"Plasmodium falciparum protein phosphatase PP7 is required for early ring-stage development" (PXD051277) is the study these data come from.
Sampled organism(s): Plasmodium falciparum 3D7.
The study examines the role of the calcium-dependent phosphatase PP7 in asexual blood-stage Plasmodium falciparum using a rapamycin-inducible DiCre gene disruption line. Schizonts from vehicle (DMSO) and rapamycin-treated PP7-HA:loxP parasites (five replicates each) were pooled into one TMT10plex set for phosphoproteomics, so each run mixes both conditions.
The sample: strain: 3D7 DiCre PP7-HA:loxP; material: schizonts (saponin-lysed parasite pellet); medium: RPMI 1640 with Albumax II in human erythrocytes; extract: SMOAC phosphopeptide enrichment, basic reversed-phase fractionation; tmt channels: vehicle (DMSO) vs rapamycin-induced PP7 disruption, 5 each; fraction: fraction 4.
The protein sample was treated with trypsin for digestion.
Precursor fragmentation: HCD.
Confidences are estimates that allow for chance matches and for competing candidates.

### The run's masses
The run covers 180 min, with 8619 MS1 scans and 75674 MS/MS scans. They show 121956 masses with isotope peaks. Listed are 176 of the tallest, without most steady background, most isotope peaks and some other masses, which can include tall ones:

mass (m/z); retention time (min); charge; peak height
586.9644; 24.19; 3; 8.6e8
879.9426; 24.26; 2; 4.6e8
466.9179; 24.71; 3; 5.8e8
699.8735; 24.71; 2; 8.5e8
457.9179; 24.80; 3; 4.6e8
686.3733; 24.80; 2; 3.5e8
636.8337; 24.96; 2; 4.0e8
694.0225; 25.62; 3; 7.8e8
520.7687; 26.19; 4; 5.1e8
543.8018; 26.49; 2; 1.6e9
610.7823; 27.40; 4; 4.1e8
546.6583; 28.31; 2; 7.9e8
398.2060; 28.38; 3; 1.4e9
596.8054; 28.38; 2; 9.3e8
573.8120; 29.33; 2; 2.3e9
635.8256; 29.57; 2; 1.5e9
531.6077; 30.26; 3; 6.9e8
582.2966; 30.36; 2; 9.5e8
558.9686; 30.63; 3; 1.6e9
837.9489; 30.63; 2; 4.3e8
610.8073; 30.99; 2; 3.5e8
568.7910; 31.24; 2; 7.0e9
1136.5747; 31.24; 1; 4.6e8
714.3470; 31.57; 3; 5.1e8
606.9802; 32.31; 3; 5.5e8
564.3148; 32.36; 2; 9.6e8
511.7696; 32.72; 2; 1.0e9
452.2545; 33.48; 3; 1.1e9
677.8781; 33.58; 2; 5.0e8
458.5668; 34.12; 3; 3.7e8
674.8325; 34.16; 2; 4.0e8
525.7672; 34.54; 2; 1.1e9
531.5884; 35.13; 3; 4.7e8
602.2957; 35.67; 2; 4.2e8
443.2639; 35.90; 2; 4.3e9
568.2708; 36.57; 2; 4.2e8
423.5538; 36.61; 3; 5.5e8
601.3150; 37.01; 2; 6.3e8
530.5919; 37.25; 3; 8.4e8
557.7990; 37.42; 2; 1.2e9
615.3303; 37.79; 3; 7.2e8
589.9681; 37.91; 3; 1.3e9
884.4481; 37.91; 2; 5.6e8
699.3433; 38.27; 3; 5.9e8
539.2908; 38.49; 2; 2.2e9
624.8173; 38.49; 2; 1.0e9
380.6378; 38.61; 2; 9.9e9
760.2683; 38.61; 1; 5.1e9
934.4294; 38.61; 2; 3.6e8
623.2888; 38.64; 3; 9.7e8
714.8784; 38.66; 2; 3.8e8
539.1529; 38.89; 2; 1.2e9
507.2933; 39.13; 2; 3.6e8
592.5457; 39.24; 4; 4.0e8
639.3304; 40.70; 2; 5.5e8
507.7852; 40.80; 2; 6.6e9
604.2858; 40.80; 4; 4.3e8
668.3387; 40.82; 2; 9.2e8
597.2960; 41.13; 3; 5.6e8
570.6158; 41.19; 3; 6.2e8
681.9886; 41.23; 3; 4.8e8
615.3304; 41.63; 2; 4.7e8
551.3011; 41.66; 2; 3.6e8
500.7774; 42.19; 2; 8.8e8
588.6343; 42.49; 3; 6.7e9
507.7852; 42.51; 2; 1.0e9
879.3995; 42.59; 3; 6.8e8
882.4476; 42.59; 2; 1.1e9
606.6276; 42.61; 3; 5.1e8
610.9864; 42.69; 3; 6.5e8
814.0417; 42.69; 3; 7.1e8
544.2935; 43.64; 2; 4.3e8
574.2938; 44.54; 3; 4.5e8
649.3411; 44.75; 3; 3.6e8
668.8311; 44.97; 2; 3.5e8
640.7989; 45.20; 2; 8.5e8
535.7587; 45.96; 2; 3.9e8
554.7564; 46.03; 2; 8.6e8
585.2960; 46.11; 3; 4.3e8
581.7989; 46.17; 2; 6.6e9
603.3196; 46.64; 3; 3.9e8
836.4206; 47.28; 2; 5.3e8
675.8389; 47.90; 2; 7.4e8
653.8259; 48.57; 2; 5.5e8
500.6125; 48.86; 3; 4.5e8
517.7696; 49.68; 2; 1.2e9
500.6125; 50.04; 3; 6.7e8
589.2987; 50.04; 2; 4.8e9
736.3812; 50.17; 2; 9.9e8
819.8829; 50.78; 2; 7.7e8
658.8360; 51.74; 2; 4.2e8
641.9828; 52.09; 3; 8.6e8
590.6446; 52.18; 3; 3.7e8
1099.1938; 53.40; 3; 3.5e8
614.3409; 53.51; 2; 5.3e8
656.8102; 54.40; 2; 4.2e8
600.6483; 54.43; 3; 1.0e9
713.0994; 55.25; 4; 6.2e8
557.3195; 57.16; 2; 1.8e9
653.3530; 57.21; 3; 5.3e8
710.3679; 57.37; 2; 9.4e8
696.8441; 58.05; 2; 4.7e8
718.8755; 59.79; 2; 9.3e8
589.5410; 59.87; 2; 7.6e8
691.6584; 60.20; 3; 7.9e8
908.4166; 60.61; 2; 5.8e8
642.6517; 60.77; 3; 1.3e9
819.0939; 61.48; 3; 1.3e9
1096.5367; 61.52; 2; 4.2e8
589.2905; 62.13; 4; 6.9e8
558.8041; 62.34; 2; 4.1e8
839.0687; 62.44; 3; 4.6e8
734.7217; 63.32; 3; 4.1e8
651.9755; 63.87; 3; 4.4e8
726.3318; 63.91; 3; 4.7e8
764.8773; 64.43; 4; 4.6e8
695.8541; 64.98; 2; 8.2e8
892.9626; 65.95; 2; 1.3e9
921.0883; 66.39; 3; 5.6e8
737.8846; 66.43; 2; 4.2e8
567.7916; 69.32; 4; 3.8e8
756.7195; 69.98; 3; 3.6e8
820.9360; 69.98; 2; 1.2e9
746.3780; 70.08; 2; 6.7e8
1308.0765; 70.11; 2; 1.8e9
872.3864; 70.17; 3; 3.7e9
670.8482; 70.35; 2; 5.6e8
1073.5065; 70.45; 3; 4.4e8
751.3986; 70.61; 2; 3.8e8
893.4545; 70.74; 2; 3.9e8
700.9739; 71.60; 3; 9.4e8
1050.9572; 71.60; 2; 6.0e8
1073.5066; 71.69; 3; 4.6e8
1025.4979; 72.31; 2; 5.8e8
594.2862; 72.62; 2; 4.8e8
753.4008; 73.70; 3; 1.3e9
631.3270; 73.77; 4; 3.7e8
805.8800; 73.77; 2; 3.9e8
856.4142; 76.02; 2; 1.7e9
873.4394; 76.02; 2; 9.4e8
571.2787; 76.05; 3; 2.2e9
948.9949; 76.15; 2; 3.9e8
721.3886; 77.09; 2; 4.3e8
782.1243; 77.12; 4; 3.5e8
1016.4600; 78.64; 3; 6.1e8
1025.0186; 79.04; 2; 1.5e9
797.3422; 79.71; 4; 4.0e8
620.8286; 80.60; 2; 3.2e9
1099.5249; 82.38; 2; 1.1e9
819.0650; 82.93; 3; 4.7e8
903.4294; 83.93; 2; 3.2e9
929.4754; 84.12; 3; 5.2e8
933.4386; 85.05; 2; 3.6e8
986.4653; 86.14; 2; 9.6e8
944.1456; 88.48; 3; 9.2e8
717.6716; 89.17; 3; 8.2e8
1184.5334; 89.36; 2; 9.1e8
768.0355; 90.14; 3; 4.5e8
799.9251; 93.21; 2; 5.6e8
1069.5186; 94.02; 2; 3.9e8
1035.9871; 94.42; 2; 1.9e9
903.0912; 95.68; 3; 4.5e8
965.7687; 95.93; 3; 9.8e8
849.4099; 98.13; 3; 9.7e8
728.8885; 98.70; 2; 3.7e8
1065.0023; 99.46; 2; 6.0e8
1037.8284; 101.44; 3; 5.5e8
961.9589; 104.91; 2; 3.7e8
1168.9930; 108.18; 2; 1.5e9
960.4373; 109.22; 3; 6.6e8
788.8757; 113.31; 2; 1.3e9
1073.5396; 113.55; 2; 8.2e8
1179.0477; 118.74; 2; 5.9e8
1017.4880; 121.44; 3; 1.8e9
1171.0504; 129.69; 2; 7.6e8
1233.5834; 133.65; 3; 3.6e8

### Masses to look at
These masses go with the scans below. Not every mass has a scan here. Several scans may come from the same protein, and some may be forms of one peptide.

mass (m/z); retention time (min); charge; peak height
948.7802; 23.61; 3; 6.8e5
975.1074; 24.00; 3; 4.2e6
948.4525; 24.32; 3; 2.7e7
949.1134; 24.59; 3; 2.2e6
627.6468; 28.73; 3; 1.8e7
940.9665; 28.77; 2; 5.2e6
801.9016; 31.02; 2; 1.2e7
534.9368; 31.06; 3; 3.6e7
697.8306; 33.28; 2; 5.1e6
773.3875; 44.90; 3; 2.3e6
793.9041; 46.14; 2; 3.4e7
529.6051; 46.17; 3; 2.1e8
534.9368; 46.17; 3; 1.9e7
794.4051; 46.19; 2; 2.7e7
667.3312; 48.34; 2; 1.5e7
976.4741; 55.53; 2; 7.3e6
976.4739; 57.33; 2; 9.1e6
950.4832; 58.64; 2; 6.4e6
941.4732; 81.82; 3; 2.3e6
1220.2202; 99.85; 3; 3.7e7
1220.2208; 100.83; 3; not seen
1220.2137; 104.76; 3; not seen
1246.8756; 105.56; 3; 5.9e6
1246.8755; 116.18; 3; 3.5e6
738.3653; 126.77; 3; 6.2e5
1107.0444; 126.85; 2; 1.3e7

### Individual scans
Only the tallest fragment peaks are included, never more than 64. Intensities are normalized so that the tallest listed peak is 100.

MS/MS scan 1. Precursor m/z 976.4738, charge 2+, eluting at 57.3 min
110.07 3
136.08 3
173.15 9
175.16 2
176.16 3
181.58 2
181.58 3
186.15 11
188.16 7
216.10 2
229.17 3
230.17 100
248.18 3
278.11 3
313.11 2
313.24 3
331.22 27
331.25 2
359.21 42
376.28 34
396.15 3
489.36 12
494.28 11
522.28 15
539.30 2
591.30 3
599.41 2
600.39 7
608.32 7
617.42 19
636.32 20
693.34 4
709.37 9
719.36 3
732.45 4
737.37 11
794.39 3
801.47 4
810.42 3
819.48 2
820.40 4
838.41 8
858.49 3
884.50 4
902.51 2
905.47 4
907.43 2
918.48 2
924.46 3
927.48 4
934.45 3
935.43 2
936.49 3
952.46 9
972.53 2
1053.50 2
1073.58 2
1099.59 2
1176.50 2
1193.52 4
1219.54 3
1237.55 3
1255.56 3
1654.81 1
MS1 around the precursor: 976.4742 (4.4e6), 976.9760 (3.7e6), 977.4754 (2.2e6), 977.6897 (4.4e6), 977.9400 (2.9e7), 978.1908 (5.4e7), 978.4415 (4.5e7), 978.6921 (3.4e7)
Best match: [TMT6plex]-EYNTTNTS[Phospho]DQLK[TMT6plex]
Assignment confidence: 85%
Other contenders: [TMT6plex]-EYNTTNT[Phospho]SDQLK[TMT6plex] - 15%
The site of the modification is ambiguous.
Source protein: Uncharacterized protein (PF3D7_0704300, A0A143ZVW7)
Fragments explained for the first candidate: 376.28 y1+, 489.36 y2+, 617.42 y3+, 732.45 y4+, 359.21 b1+, 522.28 b2+, 636.32 b3+, 737.37 b4+, 838.41 b5+, 952.46 b6+, 1053.50 b7+, 599.41 y3-H2O+, 600.39 y3-NH3+, 801.47 y5-H3PO4+, 902.51 y6-H3PO4+, 719.36 b4-H2O+, 820.40 b5-H2O+, 934.45 b6-H2O+, 935.43 b6-NH3+, 1237.55 b9-H3PO4+, 331.22 a1+, 494.28 a2+, 608.32 a3+, 709.37 a4+, 810.42 a5+, 924.46 a6+, 927.48 p-H3PO4++, 216.10 int. NT, 278.11 int. YN, 136.08 immonium Y, 230.17 whole tag

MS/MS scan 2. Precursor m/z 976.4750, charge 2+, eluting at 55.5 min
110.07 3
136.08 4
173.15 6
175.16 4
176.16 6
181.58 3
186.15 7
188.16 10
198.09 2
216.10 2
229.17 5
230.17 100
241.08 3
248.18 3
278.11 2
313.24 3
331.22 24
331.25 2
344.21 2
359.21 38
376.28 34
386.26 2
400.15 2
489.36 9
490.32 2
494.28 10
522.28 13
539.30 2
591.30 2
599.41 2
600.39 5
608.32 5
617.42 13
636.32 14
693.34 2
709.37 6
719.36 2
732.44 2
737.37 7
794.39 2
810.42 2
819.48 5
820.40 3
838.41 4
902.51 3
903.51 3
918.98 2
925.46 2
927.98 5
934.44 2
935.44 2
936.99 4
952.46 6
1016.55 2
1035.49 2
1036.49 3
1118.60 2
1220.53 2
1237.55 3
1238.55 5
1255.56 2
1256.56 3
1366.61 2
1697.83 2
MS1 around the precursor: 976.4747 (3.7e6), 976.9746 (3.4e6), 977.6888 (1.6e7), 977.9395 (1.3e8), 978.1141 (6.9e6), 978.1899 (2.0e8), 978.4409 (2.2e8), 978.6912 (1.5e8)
Same precursor as scan 1, but 2 min earlier. A modification may sit on another residue here, which would move the fragments between the two sites. Shared peaks include scan 1's b3+, b4+, b5+, b6+, y1+, y2+, y3+ and y4+.
Best match: [TMT6plex]-EYNTTNT[Phospho]SDQLK[TMT6plex]
Assignment confidence: 95%
Other contenders: none found
Source protein: Uncharacterized protein (PF3D7_0704300, A0A143ZVW7)
Peaks accounted for: 376.28 y1+, 489.36 y2+, 617.42 y3+, 732.44 y4+, 819.48 y5+, 359.21 b1+, 522.28 b2+, 636.32 b3+, 737.37 b4+, 838.41 b5+, 952.46 b6+, 599.41 y3-H2O+, 600.39 y3-NH3+, 902.51 y6-H3PO4+, 1016.55 y7-H3PO4+, 719.36 b4-H2O+, 820.40 b5-H2O+, 934.44 b6-H2O+, 1035.49 b7-H3PO4+, 1237.55 b9-H3PO4+, 331.22 a1+, 494.28 a2+, 608.32 a3+, 709.37 a4+, 810.42 a5+, 198.09 int. NT-H2O, 216.10 int. NT, 278.11 int. YN, 136.08 immonium Y, 230.17 whole tag, 903.51 y6-H3PO4+ isotope, 935.44 b6-H2O+ isotope, 1036.49 b7-H3PO4+ isotope

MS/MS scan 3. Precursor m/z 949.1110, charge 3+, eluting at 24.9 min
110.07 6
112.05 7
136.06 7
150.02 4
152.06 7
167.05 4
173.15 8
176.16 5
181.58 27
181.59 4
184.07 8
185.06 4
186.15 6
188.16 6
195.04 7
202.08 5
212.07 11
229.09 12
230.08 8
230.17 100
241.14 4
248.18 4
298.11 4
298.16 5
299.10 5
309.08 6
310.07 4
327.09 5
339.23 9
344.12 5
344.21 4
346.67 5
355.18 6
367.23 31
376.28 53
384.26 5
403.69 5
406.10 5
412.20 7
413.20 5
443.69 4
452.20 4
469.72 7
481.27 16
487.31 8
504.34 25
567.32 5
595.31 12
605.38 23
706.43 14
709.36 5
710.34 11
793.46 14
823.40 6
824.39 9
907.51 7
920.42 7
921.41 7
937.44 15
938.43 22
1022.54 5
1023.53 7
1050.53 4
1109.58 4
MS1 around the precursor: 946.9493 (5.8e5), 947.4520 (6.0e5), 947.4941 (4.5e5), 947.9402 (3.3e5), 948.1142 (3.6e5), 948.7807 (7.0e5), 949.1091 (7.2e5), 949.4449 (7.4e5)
Best match: [TMT6plex]-HNNNNNINNNDNNSN[Deamidated]NSTTQK[TMT6plex] isolated at M+1
Assignment confidence: 55%
Other contenders: [TMT6plex]-HNNNNNINNNDNNSNN[Deamidated]STTQK[TMT6plex] isolated at M+1 - 5%; [TMT6plex]-HNNNNNINNN[Deamidated]DNNSNNSTTQK[TMT6plex] isolated at M+1 - 5%
Source protein: Uncharacterized protein (PF3D7_0704300, A0A143ZVW7), if the peptide is right
Fragments explained for the first candidate: 376.28 y1+, 504.34 y2+, 605.38 y3+, 706.43 y4+, 793.46 y5+, 907.51 y6+, 1022.54 y7+, 367.23 b1+, 481.27 b2+, 241.14 b2++, 595.31 b3+, 298.16 b3++, 709.36 b4+, 355.18 b4++, 823.40 b5+, 412.20 b5++, 937.44 b6+, 1050.53 b7+, 487.31 y2-NH3+, 346.67 b4-NH3++, 403.69 b5-NH3++, 920.42 b6-NH3+, 339.23 a1+, 567.32 a3+, 184.07 int. NS-H2O, 202.08 int. NS, 229.09 int. NN, 230.08 int. ND, 344.12 int. NND, 110.07 immonium H, 230.17 whole tag, 921.41 b6-NH3+ isotope

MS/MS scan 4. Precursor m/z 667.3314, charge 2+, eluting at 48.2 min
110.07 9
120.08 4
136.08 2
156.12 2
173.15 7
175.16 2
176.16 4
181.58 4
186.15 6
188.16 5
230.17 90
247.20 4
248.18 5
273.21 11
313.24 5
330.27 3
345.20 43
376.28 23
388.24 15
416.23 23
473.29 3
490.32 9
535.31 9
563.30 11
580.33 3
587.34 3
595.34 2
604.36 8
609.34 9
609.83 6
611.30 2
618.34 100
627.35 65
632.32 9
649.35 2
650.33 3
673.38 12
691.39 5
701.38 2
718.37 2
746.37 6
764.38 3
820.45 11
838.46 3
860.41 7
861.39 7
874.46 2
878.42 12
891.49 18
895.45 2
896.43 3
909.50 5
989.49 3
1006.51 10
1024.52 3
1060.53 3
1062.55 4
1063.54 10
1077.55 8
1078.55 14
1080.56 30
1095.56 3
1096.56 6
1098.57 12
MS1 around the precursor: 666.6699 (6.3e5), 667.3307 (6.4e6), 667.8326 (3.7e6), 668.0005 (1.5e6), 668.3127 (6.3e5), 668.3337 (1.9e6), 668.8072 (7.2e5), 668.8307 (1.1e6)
Best match: [TMT6plex]-DAFS[Phospho]NNK[TMT6plex]
Assignment confidence: 99%
Other contenders: none found
Source protein: Uncharacterized protein (PF3D7_0704300, A0A143ZVW7)
Peaks accounted for: 376.28 y1+, 490.32 y2+, 604.36 y3+, 345.20 b1+, 416.23 b2+, 563.30 b3+, 473.29 y2-NH3+, 587.34 y3-NH3+, 673.38 y4-H3PO4+, 820.45 y5-H3PO4+, 891.49 y6-H3PO4+, 632.32 b4-H3PO4+, 746.37 b5-H3PO4+, 860.41 b6-H3PO4+, 388.24 a2+, 535.31 a3+, 618.34 p-H3PO4++, 120.08 immonium F, 230.17 whole tag

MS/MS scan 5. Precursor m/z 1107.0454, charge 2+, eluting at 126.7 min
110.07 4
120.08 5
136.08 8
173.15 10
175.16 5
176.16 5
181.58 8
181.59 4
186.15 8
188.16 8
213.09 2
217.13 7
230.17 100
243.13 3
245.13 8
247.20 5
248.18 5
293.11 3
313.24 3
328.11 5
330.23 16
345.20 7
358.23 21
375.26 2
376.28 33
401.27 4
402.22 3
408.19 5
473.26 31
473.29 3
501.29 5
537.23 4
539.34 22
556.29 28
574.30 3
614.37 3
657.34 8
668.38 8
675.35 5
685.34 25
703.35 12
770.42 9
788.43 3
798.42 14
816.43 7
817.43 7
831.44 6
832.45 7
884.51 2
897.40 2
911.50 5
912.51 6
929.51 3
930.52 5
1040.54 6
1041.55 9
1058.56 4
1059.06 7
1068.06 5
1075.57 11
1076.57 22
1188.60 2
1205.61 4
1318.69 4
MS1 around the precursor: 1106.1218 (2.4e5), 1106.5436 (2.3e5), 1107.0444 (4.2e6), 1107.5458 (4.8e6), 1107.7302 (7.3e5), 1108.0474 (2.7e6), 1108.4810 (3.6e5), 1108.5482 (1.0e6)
Best match: [TMT6plex]-QDT[Phospho]EIIEPFYEYK[TMT6plex]
Assignment confidence: 65%
Other contenders: [TMT6plex]-QDTEIIEPFY[Phospho]EYK[TMT6plex] - 30%
The site of the modification is ambiguous.
Source protein: Uncharacterized protein (PF3D7_0704300, A0A143ZVW7)
Fragments explained for the first candidate: 376.28 y1+, 539.34 y2+, 668.38 y3+, 831.44 y4+, 1075.57 y6+, 358.23 b1+, 473.26 b2+, 556.29 b3-H3PO4+, 685.34 b4-H3PO4+, 798.42 b5-H3PO4+, 911.50 b6-H3PO4+, 1040.54 b7-H3PO4+, 330.23 a1+, 217.13 int. PF-CO, 243.13 int. EI, 245.13 int. PF, 293.11 int. YE, 408.19 int. PFY, 537.23 int. T[Phospho]EII, 120.08 immonium F, 136.08 immonium Y, 230.17 whole tag, 912.51 b6-H3PO4+ isotope

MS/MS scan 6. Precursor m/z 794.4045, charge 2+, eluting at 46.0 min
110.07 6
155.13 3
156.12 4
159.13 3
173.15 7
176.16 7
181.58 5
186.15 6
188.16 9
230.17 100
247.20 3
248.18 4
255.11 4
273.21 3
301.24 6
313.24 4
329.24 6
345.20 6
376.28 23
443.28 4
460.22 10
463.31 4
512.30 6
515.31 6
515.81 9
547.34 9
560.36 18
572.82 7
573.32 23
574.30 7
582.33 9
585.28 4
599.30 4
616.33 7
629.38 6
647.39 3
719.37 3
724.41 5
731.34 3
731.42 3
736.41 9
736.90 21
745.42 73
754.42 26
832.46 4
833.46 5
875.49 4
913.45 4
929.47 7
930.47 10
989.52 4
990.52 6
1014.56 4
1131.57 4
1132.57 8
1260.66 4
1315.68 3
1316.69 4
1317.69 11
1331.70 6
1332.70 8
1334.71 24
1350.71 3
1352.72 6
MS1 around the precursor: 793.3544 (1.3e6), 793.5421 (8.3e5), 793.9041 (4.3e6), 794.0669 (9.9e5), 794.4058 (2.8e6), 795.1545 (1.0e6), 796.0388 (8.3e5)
Best match: [TMT6plex]-DDRMIS[Phospho]PSK[TMT6plex] isolated at M+1
Assignment confidence: 95%
Other contenders: none found
Source protein: Uncharacterized protein (PF3D7_0704300, A0A143ZVW7)
Peaks accounted for: 376.28 y1+, 463.31 y2+, 560.36 y3+, 345.20 b1+, 460.22 b2+, 616.33 b3+, 629.38 y4-H3PO4+, 515.31 y7-H3PO4++, 572.82 y8-H3PO4++, 599.30 b3-NH3+, 929.47 b6-H3PO4+, 230.17 whole tag, 515.81 y7-H3PO4++ isotope, 573.32 y8-H3PO4++ isotope, 930.47 b6-H3PO4+ isotope

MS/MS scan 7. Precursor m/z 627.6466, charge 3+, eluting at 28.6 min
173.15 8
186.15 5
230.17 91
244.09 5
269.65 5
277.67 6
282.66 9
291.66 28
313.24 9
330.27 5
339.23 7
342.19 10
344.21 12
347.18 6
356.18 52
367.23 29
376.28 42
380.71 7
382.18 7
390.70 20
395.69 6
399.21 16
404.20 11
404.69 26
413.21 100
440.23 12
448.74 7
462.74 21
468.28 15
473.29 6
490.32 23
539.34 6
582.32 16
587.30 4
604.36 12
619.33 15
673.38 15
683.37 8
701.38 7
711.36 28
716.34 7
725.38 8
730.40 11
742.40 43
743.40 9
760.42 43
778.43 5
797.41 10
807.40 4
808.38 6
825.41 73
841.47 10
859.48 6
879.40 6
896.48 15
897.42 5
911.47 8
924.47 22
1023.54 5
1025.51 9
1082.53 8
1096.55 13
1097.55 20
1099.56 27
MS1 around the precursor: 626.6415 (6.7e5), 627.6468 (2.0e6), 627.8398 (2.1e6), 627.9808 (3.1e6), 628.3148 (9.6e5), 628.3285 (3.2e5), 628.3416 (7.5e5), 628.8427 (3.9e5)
Best match: [TMT6plex]-HTNENVVSS[Phospho]NNK[TMT6plex]
Assignment confidence: 90%
Other contenders: [TMT6plex]-HTNENVVS[Phospho]SNNK[TMT6plex] - 10%
The site of the modification is ambiguous.
Source protein: Uncharacterized protein (PF3D7_0704300, A0A143ZVW7)
Fragments explained for the first candidate: 376.28 y1+, 490.32 y2+, 604.36 y3+, 367.23 b1+, 468.28 b2+, 582.32 b3+, 291.66 b3++, 711.36 b4+, 356.18 b4++, 825.41 b5+, 413.21 b5++, 924.47 b6+, 462.74 b6++, 1023.54 b7+, 473.29 y2-NH3+, 673.38 y4-H3PO4+, 760.42 y5-H3PO4+, 380.71 y5-H3PO4++, 859.48 y6-H3PO4+, 282.66 b3-H2O++, 347.18 b4-H2O++, 807.40 b5-H2O+, 808.38 b5-NH3+, 404.20 b5-H2O++, 404.69 b5-NH3++, 339.23 a1+, 683.37 a4+, 797.41 a5+, 896.48 a6+, 244.09 int. NE, 230.17 whole tag

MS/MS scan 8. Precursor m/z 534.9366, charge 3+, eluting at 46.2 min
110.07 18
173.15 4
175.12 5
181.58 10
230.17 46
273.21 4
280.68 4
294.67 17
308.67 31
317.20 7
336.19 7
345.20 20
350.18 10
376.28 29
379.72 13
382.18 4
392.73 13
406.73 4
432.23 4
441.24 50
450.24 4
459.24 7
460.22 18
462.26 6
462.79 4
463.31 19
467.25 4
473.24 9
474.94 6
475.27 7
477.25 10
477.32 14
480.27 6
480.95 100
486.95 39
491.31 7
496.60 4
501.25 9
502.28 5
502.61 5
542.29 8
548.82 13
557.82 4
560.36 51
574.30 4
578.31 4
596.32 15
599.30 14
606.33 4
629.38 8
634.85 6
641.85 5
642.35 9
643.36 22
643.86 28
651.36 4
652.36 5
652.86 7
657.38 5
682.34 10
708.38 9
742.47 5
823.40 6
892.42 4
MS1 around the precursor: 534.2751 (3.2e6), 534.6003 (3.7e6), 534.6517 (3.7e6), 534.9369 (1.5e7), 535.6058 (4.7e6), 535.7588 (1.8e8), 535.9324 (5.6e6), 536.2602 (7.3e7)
Best match: [TMT6plex]-DDRM[Oxidation]IS[Phospho]PSK[TMT6plex]
Assignment confidence: 99%
Other contenders: none found
Source protein: Uncharacterized protein (PF3D7_0704300, A0A143ZVW7)
Peaks accounted for: 376.28 y1+, 463.31 y2+, 560.36 y3+, 280.68 y3++, 345.20 b1+, 460.22 b2+, 308.67 b3++, 382.18 b4++, 629.38 y4-H3PO4+, 742.47 y5-H3PO4+, 599.30 b3-NH3+, 473.24 b6-H3PO4++, 317.20 a1+, 432.23 a2+, 502.28 p-H3PO4+++, 230.17 whole tag, 502.61 p-H3PO4+++ isotope

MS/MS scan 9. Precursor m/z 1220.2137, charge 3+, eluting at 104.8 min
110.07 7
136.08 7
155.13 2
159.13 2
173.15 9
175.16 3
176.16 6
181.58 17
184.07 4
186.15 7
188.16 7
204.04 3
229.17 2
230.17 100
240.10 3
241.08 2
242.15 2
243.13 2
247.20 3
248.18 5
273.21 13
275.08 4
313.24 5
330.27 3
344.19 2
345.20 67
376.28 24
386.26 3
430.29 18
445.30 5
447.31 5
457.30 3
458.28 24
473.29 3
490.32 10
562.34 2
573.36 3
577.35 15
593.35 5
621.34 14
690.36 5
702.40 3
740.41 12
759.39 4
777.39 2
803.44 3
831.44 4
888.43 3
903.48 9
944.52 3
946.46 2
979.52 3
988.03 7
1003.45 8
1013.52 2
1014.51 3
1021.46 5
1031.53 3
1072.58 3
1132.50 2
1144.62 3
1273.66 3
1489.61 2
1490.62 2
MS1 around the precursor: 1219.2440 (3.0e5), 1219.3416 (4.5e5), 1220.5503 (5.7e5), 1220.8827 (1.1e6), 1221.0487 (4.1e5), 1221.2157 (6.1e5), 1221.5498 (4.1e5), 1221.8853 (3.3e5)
Best match: [TMT6plex]-DIYS[Phospho]SEDEQNNS[Phospho]K[TMT6plex]QEELQYYSNK[TMT6plex]
Assignment confidence: 65%
Other contenders: [TMT6plex]-DIYSS[Phospho]EDEQNNS[Phospho]K[TMT6plex]QEELQYYSNK[TMT6plex] - 30%
The site of the modification is ambiguous.
Source protein: Uncharacterized protein (PF3D7_0704300, A0A143ZVW7)
Fragments explained for the first candidate: 376.28 y1+, 490.32 y2+, 577.35 y3+, 740.41 y4+, 903.48 y5+, 1031.53 y6+, 1144.62 y7+, 1273.66 y8+, 345.20 b1+, 458.28 b2+, 621.34 b3+, 473.29 y2-NH3+, 1013.52 y6-H2O+, 1014.51 y6-NH3+, 690.36 b4-H3PO4+, 777.39 b5-H3PO4+, 1021.46 b7-H3PO4+, 430.29 a2+, 593.35 a3+, 242.15 int. LQ, 243.13 int. EL, 136.08 immonium Y, 230.17 whole tag

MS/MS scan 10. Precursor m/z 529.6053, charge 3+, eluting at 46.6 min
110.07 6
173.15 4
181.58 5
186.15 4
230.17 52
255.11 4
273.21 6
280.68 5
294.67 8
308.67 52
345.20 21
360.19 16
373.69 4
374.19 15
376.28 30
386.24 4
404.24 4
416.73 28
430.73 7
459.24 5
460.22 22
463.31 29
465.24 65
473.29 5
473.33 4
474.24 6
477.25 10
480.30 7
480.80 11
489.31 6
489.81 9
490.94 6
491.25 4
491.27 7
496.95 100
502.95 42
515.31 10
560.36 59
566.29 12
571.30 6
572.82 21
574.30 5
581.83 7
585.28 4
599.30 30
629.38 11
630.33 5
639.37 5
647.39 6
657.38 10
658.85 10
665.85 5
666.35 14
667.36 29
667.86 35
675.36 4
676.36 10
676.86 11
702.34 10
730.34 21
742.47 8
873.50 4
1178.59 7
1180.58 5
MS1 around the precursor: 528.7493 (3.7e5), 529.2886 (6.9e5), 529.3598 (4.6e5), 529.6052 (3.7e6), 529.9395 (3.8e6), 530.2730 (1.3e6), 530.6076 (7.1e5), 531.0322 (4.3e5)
Compared with scan 8, the neutral mass is about 15.99 Da lighter. Recurring here: that scan's b1+, b2+, b3++, y1+, y2+, y3+ and y3++. Moved by the same mass, divided by the ion's charge: scan 8's b4++ to 374.19.
Best match: [TMT6plex]-DDRMIS[Phospho]PSK[TMT6plex]
Assignment confidence: 99%
Other contenders: none found
Source protein: Uncharacterized protein (PF3D7_0704300, A0A143ZVW7)
Peaks accounted for: 376.28 y1+, 463.31 y2+, 560.36 y3+, 280.68 y3++, 345.20 b1+, 460.22 b2+, 308.67 b3++, 374.19 b4++, 430.73 b5++, 629.38 y4-H3PO4+, 742.47 y5-H3PO4+, 873.50 y6-H3PO4+, 515.31 y7-H3PO4++, 572.82 y8-H3PO4++, 599.30 b3-NH3+, 730.34 b4-NH3+, 465.24 b6-H3PO4++, 496.95 p-H3PO4+++, 230.17 whole tag

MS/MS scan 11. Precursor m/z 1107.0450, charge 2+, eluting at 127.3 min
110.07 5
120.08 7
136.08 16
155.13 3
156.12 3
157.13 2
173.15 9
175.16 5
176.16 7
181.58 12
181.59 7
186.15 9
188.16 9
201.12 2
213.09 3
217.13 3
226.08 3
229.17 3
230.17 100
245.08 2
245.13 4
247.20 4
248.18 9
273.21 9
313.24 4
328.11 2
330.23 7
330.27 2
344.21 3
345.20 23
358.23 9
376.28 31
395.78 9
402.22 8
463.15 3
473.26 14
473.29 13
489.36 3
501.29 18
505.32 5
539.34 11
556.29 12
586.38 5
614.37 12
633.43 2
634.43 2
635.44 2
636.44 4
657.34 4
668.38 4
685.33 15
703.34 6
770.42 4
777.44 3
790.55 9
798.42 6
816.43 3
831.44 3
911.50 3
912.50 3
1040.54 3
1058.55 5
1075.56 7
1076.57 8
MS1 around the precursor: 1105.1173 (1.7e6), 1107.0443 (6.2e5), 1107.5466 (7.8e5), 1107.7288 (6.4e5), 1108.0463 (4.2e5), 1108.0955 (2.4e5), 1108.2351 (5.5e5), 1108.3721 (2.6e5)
Best match: [TMT6plex]-QDT[Phospho]EIIEPFYEYK[TMT6plex]
Assignment confidence: 95%
Other contenders: none found
Source protein: Uncharacterized protein (PF3D7_0704300, A0A143ZVW7)
Peaks accounted for: 376.28 y1+, 539.34 y2+, 668.38 y3+, 831.44 y4+, 1075.56 y6+, 358.23 b1+, 473.26 b2+, 556.29 b3-H3PO4+, 685.33 b4-H3PO4+, 798.42 b5-H3PO4+, 911.50 b6-H3PO4+, 1040.54 b7-H3PO4+, 330.23 a1+, 120.08 immonium F, 136.08 immonium Y, 230.17 whole tag, 1076.57 y6+ isotope

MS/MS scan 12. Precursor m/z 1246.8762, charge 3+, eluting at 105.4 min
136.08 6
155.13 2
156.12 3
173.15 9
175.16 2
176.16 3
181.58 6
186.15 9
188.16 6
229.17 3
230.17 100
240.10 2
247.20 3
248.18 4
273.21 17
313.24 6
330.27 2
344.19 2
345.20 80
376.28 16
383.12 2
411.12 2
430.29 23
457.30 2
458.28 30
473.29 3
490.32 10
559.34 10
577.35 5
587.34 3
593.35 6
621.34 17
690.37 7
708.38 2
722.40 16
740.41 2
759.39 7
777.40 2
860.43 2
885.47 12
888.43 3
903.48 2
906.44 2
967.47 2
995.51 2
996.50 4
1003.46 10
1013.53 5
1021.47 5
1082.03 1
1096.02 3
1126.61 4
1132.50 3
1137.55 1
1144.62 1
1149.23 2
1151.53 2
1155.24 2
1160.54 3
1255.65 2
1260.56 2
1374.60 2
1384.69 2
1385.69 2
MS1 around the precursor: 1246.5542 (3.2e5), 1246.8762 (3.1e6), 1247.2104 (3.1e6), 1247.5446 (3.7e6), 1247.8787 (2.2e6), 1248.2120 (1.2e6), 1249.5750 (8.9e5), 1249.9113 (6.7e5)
Best match: [TMT6plex]-DIYSS[Phospho]EDEQNNS[Phospho]K[TMT6plex]QEELQYYS[Phospho]NK[TMT6plex]
Assignment confidence: 55%
Other contenders: none found
Source protein: Uncharacterized protein (PF3D7_0704300, A0A143ZVW7), if the peptide is right
Peaks accounted for: 376.28 y1+, 490.32 y2+, 345.20 b1+, 458.28 b2+, 621.34 b3+, 708.38 b4+, 473.29 y2-NH3+, 559.34 y3-H3PO4+, 722.40 y4-H3PO4+, 885.47 y5-H3PO4+, 1013.53 y6-H3PO4+, 1126.61 y7-H3PO4+, 1255.65 y8-H3PO4+, 1384.69 y9-H3PO4+, 690.37 b4-H2O+, 777.40 b5-H3PO4+, 906.44 b6-H3PO4+, 1021.47 b7-H3PO4+, 430.29 a2+, 593.35 a3+, 136.08 immonium Y, 230.17 whole tag, 1385.69 y9-H3PO4+ isotope

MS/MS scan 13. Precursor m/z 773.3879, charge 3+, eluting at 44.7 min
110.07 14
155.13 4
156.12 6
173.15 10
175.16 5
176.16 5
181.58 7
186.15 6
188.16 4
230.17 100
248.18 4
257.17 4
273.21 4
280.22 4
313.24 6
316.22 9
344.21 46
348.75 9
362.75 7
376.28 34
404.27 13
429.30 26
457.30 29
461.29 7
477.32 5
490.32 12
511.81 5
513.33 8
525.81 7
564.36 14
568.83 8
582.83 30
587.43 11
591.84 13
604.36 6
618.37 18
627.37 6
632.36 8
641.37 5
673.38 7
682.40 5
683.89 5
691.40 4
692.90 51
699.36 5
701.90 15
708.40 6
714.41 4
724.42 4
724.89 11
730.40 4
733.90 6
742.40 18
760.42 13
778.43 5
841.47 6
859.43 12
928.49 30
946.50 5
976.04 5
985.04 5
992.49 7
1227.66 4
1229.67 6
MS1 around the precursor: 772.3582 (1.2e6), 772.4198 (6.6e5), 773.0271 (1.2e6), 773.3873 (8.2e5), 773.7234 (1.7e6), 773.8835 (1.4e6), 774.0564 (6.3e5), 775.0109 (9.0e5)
Compared with scan 7, the neutral mass is about 437.22 Da heavier. The peaks in common include that scan's y1+, y2+ and y3+.
Best match: [TMT6plex]-K[TMT6plex]HT[Phospho]NENVVS[Phospho]SNNK[TMT6plex]
Assignment confidence: 60%
Other contenders: [TMT6plex]-K[TMT6plex]HT[Phospho]NENVVSS[Phospho]NNK[TMT6plex] - 40%
The site of the modification is ambiguous.
Source protein: Uncharacterized protein (PF3D7_0704300, A0A143ZVW7)
Fragments explained for the first candidate: 376.28 y1+, 490.32 y2+, 604.36 y3+, 691.40 y4+, 587.43 b1+, 362.75 b2++, 673.38 y4-H2O+, 760.42 y5-H3PO4+, 404.27 b3-H3PO4++, 461.29 b4-H3PO4++, 525.81 b5-H3PO4++, 582.83 b6-H3PO4++, 632.36 b7-H3PO4++, 110.07 immonium H, 230.17 whole tag

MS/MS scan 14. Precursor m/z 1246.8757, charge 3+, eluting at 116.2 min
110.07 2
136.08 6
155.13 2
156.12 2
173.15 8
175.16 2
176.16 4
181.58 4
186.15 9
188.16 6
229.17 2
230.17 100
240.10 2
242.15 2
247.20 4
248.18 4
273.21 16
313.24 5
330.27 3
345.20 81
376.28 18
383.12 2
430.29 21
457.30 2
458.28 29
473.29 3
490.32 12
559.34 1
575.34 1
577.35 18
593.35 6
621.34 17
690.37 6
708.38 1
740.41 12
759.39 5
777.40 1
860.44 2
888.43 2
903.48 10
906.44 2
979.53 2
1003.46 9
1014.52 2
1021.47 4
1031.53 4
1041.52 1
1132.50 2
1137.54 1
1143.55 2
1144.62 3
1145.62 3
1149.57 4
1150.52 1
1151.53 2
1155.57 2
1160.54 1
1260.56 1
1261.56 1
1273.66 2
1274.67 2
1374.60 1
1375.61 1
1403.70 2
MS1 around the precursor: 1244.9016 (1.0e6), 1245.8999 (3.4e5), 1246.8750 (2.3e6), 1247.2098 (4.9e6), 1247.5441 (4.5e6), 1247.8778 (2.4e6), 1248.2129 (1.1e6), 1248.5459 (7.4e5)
Best match: unidentified

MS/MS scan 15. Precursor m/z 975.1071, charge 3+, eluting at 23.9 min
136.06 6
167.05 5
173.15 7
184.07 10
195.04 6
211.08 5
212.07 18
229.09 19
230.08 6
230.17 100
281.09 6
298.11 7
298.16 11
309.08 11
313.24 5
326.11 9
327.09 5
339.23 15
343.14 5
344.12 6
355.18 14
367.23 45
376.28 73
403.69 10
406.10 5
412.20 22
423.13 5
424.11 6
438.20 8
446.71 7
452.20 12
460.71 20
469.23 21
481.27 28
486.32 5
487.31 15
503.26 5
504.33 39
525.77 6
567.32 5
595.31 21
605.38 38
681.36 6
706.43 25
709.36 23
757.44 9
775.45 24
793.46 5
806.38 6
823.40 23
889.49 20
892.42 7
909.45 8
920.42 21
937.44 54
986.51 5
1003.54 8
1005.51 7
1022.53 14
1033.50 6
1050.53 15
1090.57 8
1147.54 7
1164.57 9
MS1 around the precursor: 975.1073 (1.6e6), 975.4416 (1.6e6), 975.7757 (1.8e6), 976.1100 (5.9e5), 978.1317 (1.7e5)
Best match: [TMT6plex]-HNNNNNINNNDNNSNNS[Phospho]TTQK[TMT6plex]
Assignment confidence: 90%
Other contenders: [TMT6plex]-HNNNNNINNNDNNS[Phospho]NNSTTQK[TMT6plex] - 5%
The site of the modification is ambiguous.
Source protein: Uncharacterized protein (PF3D7_0704300, A0A143ZVW7)
Fragments explained for the first candidate: 376.28 y1+, 504.33 y2+, 605.38 y3+, 706.43 y4+, 367.23 b1+, 481.27 b2+, 595.31 b3+, 298.16 b3++, 709.36 b4+, 355.18 b4++, 823.40 b5+, 412.20 b5++, 937.44 b6+, 469.23 b6++, 1050.53 b7+, 525.77 b7++, 1164.57 b8+, 486.32 y2-H2O+, 487.31 y2-NH3+, 775.45 y5-H3PO4+, 889.49 y6-H3PO4+, 1003.54 y7-H3PO4+, 1090.57 y8-H3PO4+, 806.38 b5-NH3+, 403.69 b5-NH3++, 920.42 b6-NH3+, 460.71 b6-NH3++, 1033.50 b7-NH3+, 1147.54 b8-NH3+, 339.23 a1+, 567.32 a3+, 681.36 a4+, 909.45 a6+, 1022.53 a7+, 229.09 int. NN, 230.08 int. ND, 343.14 int. NNN, 344.12 int. NND, 230.17 whole tag

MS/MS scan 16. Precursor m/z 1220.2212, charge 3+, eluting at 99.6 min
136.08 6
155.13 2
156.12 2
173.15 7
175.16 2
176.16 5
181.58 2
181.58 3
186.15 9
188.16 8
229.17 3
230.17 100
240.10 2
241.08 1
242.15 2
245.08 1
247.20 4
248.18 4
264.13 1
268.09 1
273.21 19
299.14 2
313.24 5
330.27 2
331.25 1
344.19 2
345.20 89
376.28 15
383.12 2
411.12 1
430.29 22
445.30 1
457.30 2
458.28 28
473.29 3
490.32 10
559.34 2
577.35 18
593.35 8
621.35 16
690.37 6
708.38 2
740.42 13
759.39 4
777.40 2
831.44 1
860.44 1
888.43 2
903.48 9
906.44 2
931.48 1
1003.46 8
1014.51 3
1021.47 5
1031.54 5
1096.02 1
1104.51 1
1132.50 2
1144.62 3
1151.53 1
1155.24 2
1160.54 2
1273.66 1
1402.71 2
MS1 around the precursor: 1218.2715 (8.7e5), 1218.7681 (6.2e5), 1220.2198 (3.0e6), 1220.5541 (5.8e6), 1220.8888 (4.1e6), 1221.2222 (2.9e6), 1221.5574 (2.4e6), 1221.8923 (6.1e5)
Best match: [TMT6plex]-DIYSS[Phospho]EDEQNNS[Phospho]K[TMT6plex]QEELQYYSNK[TMT6plex]
Assignment confidence: 90%
Other contenders: [TMT6plex]-DIYS[Phospho]SEDEQNNS[Phospho]K[TMT6plex]QEELQYYSNK[TMT6plex] - 10%
The site of the modification is ambiguous.
Source protein: Uncharacterized protein (PF3D7_0704300, A0A143ZVW7)
Fragments explained for the first candidate: 376.28 y1+, 490.32 y2+, 577.35 y3+, 740.42 y4+, 903.48 y5+, 1031.54 y6+, 1144.62 y7+, 1273.66 y8+, 1402.71 y9+, 345.20 b1+, 458.28 b2+, 621.35 b3+, 708.38 b4+, 473.29 y2-NH3+, 559.34 y3-H2O+, 1014.51 y6-NH3+, 690.37 b4-H2O+, 777.40 b5-H3PO4+, 906.44 b6-H3PO4+, 1021.47 b7-H3PO4+, 430.29 a2+, 593.35 a3+, 242.15 int. LQ, 245.08 int. ED, 136.08 immonium Y, 230.17 whole tag

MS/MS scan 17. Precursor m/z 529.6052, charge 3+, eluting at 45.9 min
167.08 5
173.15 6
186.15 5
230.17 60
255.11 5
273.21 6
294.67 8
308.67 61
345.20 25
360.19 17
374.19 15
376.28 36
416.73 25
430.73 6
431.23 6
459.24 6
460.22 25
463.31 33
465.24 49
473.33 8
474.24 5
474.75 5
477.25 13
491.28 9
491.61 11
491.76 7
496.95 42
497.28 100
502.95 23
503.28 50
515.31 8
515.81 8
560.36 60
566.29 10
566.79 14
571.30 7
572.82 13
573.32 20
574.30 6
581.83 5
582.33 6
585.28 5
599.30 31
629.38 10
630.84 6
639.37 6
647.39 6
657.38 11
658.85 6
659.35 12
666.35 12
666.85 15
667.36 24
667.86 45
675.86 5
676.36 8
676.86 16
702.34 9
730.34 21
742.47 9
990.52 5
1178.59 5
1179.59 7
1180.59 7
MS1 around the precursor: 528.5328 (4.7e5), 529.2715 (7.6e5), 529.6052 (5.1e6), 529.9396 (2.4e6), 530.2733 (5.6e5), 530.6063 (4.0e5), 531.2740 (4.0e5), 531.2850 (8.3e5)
Same precursor as scan 10. Shared peaks include scan 10's b1+, b2+, b3++, b4++, b5++, y1+, y2+ and y3+.
Best match: [TMT6plex]-DDRMIS[Phospho]PSK[TMT6plex]
Assignment confidence: 99%
Other contenders: none found
Source protein: Uncharacterized protein (PF3D7_0704300, A0A143ZVW7)
Peaks accounted for: 376.28 y1+, 463.31 y2+, 560.36 y3+, 345.20 b1+, 460.22 b2+, 308.67 b3++, 374.19 b4++, 430.73 b5++, 629.38 y4-H3PO4+, 742.47 y5-H3PO4+, 515.31 y7-H3PO4++, 572.82 y8-H3PO4++, 599.30 b3-NH3+, 730.34 b4-NH3+, 465.24 b6-H3PO4++, 496.95 p-H3PO4+++, 230.17 whole tag, 431.23 b5++ isotope, 515.81 y7-H3PO4++ isotope

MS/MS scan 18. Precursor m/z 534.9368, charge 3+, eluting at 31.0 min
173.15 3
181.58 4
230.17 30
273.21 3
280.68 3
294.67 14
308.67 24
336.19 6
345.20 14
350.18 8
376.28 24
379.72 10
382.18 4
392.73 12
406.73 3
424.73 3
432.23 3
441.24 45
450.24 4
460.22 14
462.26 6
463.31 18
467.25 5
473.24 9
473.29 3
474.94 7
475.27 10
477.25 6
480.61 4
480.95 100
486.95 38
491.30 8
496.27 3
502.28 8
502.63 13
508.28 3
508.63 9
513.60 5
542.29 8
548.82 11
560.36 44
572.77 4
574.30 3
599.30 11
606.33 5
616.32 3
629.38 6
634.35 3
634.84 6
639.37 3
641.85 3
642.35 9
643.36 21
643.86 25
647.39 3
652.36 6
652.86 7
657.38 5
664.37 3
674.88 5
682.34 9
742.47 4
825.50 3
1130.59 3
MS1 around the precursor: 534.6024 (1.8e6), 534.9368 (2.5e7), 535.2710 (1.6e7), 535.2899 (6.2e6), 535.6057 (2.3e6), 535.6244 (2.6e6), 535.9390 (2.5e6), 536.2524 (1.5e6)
Same precursor as scan 8, but 15 min earlier. The peaks in common include scan 8's b1+, b2+, b3++, b4++, y1+, y2+, y3+ and y3++.
Best match: [TMT6plex]-DDRM[Oxidation]IS[Phospho]PSK[TMT6plex]
Assignment confidence: 99%
Other contenders: none found
Source protein: Uncharacterized protein (PF3D7_0704300, A0A143ZVW7)
Peaks accounted for: 376.28 y1+, 463.31 y2+, 560.36 y3+, 280.68 y3++, 345.20 b1+, 460.22 b2+, 616.32 b3+, 308.67 b3++, 382.18 b4++, 629.38 y4-H3PO4+, 742.47 y5-H3PO4+, 599.30 b3-NH3+, 473.24 b6-H3PO4++, 432.23 a2+, 502.28 p-H3PO4+++, 513.60 p-CH4SO+++, 230.17 whole tag

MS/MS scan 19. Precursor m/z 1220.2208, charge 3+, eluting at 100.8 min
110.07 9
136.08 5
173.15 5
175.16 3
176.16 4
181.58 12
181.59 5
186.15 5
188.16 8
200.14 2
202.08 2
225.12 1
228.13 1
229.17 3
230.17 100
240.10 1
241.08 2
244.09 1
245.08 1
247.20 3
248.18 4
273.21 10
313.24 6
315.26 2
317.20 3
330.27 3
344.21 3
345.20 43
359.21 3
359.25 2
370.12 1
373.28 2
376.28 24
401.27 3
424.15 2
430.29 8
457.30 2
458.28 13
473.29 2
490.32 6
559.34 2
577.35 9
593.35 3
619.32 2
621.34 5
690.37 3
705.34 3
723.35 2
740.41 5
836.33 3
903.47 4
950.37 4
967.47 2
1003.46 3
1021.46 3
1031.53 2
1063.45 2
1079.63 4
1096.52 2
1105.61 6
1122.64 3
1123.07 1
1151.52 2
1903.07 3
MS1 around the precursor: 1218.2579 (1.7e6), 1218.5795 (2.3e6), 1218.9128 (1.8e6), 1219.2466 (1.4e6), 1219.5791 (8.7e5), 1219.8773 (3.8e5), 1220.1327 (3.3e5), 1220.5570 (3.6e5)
Same precursor as scan 16. A modification may sit on another residue here, which would move the fragments between the two sites. The peaks in common include that scan's b2+, b3+, y1+, y2+, y3+, y4+, y5+ and y6+.
Best match: [TMT6plex]-DIYS[Phospho]SEDEQNNS[Phospho]K[TMT6plex]QEELQYYSNK[TMT6plex]
Assignment confidence: 60%
Other contenders: [TMT6plex]-DIYSS[Phospho]EDEQNNS[Phospho]K[TMT6plex]QEELQYYSNK[TMT6plex] - 35%
The site of the modification is ambiguous.
Source protein: Uncharacterized protein (PF3D7_0704300, A0A143ZVW7)
Fragments explained for the first candidate: 376.28 y1+, 490.32 y2+, 577.35 y3+, 740.41 y4+, 903.47 y5+, 1031.53 y6+, 345.20 b1+, 458.28 b2+, 621.34 b3+, 359.25 y1-NH3+, 473.29 y2-NH3+, 559.34 y3-H2O+, 690.37 b4-H3PO4+, 1021.46 b7-H3PO4+, 317.20 a1+, 430.29 a2+, 593.35 a3+, 136.08 immonium Y, 230.17 whole tag

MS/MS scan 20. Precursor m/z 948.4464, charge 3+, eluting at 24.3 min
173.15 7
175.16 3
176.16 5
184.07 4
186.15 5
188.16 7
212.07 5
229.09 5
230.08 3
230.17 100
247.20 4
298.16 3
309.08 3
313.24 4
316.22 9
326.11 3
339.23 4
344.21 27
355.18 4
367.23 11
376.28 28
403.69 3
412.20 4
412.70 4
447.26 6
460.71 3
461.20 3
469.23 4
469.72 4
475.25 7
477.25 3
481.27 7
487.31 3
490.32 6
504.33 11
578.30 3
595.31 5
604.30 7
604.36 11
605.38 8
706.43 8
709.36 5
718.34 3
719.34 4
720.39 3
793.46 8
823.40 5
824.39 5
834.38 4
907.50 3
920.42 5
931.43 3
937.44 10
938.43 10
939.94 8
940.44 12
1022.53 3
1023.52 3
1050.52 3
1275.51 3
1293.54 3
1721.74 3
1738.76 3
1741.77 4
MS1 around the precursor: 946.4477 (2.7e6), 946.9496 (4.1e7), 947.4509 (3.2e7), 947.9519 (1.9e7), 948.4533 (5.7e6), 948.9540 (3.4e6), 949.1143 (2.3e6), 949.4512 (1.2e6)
Compared with scan 15, this peptide measures about 79.98 Da lighter. The peaks in common include that scan's b5++, b6+, b6++, b7+, y1+, y2+, y3+ and y4+.
Best match: [TMT6plex]-HNNNNNINNNDNNSNNSTTQK[TMT6plex]
Assignment confidence: 90%
Other contenders: none found
Source protein: Uncharacterized protein (PF3D7_0704300, A0A143ZVW7)
Peaks accounted for: 376.28 y1+, 504.33 y2+, 605.38 y3+, 706.43 y4+, 793.46 y5+, 907.50 y6+, 367.23 b1+, 481.27 b2+, 595.31 b3+, 298.16 b3++, 709.36 b4+, 355.18 b4++, 823.40 b5+, 412.20 b5++, 937.44 b6+, 469.23 b6++, 1050.52 b7+, 487.31 y2-NH3+, 403.69 b5-NH3++, 920.42 b6-NH3+, 460.71 b6-NH3++, 339.23 a1+, 1022.53 a7+, 230.17 whole tag

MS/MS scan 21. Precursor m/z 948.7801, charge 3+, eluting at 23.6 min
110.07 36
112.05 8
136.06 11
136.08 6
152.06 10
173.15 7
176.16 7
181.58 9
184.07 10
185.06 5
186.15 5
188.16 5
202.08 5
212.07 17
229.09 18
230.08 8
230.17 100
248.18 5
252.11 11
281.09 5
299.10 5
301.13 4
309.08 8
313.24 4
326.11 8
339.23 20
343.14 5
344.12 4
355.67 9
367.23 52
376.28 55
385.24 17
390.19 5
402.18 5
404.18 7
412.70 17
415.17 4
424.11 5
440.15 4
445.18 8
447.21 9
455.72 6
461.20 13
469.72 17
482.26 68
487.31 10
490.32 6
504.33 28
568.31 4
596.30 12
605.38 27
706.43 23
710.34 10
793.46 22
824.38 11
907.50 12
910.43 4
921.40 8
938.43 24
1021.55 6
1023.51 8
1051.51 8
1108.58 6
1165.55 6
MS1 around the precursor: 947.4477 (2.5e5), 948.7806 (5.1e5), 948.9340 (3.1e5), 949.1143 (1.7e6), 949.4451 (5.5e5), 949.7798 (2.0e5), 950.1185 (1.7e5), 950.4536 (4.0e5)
Compared with scan 20, the neutral mass is about 1.00 Da heavier. Shared peaks include that scan's b1+, y1+, y2+, y3+, y4+, y5+ and y6+. Shifted by that mass, divided by the ion's charge: that scan's b4++ to 355.67, b5+ to 824.38, b5++ to 412.70, b6+ to 938.43, b6++ to 469.72.
Best match: [TMT6plex]-HN[Deamidated]NNNNINNNDNNSNNSTTQK[TMT6plex]
Assignment confidence: 85%
Other contenders: [TMT6plex]-HNN[Deamidated]NNNINNNDNNSNNSTTQK[TMT6plex] - 10%
The site of the modification is ambiguous.
Source protein: Uncharacterized protein (PF3D7_0704300, A0A143ZVW7)
Fragments explained for the first candidate: 376.28 y1+, 504.33 y2+, 605.38 y3+, 706.43 y4+, 793.46 y5+, 907.50 y6+, 1021.55 y7+, 1108.58 y8+, 367.23 b1+, 482.26 b2+, 596.30 b3+, 710.34 b4+, 355.67 b4++, 824.38 b5+, 412.70 b5++, 938.43 b6+, 469.72 b6++, 1051.51 b7+, 1165.55 b8+, 487.31 y2-NH3+, 404.18 b5-NH3++, 921.40 b6-NH3+, 461.20 b6-NH3++, 339.23 a1+, 568.31 a3+, 910.43 a6+, 1023.51 a7+, 184.07 int. NS-H2O, 202.08 int. NS, 229.09 int. NN, 230.08 int. N[Deamidated]N, 343.14 int. NNN, 344.12 int. N[Deamidated]NN, 110.07 immonium H, 230.17 whole tag

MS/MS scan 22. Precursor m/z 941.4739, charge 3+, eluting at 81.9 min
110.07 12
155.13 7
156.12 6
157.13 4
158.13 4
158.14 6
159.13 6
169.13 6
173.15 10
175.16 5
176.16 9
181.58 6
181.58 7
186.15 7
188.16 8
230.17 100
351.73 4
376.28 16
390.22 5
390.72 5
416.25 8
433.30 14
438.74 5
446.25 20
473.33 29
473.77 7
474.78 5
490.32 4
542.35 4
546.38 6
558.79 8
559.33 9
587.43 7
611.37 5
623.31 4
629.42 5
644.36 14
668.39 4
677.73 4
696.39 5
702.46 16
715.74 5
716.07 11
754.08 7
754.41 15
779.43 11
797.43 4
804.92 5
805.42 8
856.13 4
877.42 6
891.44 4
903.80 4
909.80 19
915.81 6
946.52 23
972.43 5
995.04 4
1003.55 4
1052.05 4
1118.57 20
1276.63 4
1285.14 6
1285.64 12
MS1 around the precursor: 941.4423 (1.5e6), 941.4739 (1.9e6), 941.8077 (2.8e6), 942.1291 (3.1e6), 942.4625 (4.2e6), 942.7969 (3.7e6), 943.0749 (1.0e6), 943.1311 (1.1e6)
Best match: [TMT6plex]-TDIHT[Phospho]PVLNNEVETQEM[Oxidation]LGK[TMT6plex]
Assignment confidence: 85%
Other contenders: none found
Source protein: Uncharacterized protein (PF3D7_0704300, A0A143ZVW7)
Peaks accounted for: 376.28 y1+, 433.30 y2+, 546.38 y3+, 446.25 b2+, 559.33 b3+, 696.39 b4+, 629.42 y4-CH4SO+, 779.43 b5-H3PO4+, 390.22 b5-H3PO4++, 438.74 b6-H3PO4++, 877.42 b13-H2O++, 668.39 a4+, 110.07 immonium H, 230.17 whole tag

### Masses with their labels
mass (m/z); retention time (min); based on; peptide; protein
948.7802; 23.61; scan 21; [TMT6plex]-HN[Deamidated]NNNNINNNDNNSNNSTTQK[TMT6plex] (site uncertain); Uncharacterized protein (A0A143ZVW7)
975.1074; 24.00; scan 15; [TMT6plex]-HNNNNNINNNDNNSNNS[Phospho]TTQK[TMT6plex] (site uncertain); Uncharacterized protein (A0A143ZVW7)
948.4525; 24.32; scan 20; [TMT6plex]-HNNNNNINNNDNNSNNSTTQK[TMT6plex]; Uncharacterized protein (A0A143ZVW7)
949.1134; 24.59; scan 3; [TMT6plex]-HNNNNNINNNDNNSN[Deamidated]NSTTQK[TMT6plex] isolated at M+1 (uncertain); Uncharacterized protein (A0A143ZVW7), if the peptide is right
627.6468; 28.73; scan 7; [TMT6plex]-HTNENVVSS[Phospho]NNK[TMT6plex] (site uncertain); Uncharacterized protein (A0A143ZVW7)
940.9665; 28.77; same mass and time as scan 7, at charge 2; [TMT6plex]-HTNENVVSS[Phospho]NNK[TMT6plex] (site uncertain); Uncharacterized protein (A0A143ZVW7)
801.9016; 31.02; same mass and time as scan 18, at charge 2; [TMT6plex]-DDRM[Oxidation]IS[Phospho]PSK[TMT6plex]; Uncharacterized protein (A0A143ZVW7)
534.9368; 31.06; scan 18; [TMT6plex]-DDRM[Oxidation]IS[Phospho]PSK[TMT6plex]; Uncharacterized protein (A0A143ZVW7)
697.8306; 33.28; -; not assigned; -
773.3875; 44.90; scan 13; [TMT6plex]-K[TMT6plex]HT[Phospho]NENVVS[Phospho]SNNK[TMT6plex] (site uncertain); Uncharacterized protein (A0A143ZVW7)
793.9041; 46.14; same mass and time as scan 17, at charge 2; [TMT6plex]-DDRMIS[Phospho]PSK[TMT6plex]; Uncharacterized protein (A0A143ZVW7)
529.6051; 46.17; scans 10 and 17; [TMT6plex]-DDRMIS[Phospho]PSK[TMT6plex]; Uncharacterized protein (A0A143ZVW7)
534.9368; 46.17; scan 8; [TMT6plex]-DDRM[Oxidation]IS[Phospho]PSK[TMT6plex]; Uncharacterized protein (A0A143ZVW7)
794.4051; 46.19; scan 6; [TMT6plex]-DDRMIS[Phospho]PSK[TMT6plex] isolated at M+1; Uncharacterized protein (A0A143ZVW7)
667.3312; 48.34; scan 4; [TMT6plex]-DAFS[Phospho]NNK[TMT6plex]; Uncharacterized protein (A0A143ZVW7)
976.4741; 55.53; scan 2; [TMT6plex]-EYNTTNT[Phospho]SDQLK[TMT6plex]; Uncharacterized protein (A0A143ZVW7)
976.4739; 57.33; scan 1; [TMT6plex]-EYNTTNTS[Phospho]DQLK[TMT6plex] (site uncertain); Uncharacterized protein (A0A143ZVW7)
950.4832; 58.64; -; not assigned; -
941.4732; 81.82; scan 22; [TMT6plex]-TDIHT[Phospho]PVLNNEVETQEM[Oxidation]LGK[TMT6plex]; Uncharacterized protein (A0A143ZVW7)
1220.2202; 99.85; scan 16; [TMT6plex]-DIYSS[Phospho]EDEQNNS[Phospho]K[TMT6plex]QEELQYYSNK[TMT6plex] (site uncertain); Uncharacterized protein (A0A143ZVW7)
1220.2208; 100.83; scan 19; [TMT6plex]-DIYS[Phospho]SEDEQNNS[Phospho]K[TMT6plex]QEELQYYSNK[TMT6plex] (site uncertain); Uncharacterized protein (A0A143ZVW7)
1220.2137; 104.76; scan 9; [TMT6plex]-DIYS[Phospho]SEDEQNNS[Phospho]K[TMT6plex]QEELQYYSNK[TMT6plex] (site uncertain); Uncharacterized protein (A0A143ZVW7)
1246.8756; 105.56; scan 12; [TMT6plex]-DIYSS[Phospho]EDEQNNS[Phospho]K[TMT6plex]QEELQYYS[Phospho]NK[TMT6plex] (uncertain); Uncharacterized protein (A0A143ZVW7), if the peptide is right
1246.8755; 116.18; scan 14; not assigned; -
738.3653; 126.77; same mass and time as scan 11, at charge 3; [TMT6plex]-QDT[Phospho]EIIEPFYEYK[TMT6plex]; Uncharacterized protein (A0A143ZVW7)
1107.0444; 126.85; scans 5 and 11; [TMT6plex]-QDT[Phospho]EIIEPFYEYK[TMT6plex]; Uncharacterized protein (A0A143ZVW7)

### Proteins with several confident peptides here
- Scans 1, 2, 4, 5, 6, 7, 8, 9, 10, 11, 13, 15, 16, 17, 18, 19, 20, 21 and 22: 9 peptides of Uncharacterized protein (PF3D7_0704300, A0A143ZVW7). These scans cover residues 1093-1105, 1157-1177, 1216-1227, 1240-1248, 1317-1323, 1634-1646, 1677-1699 and 1762-1781 of its 1852 residues. Scans 3 and 12 may belong here too.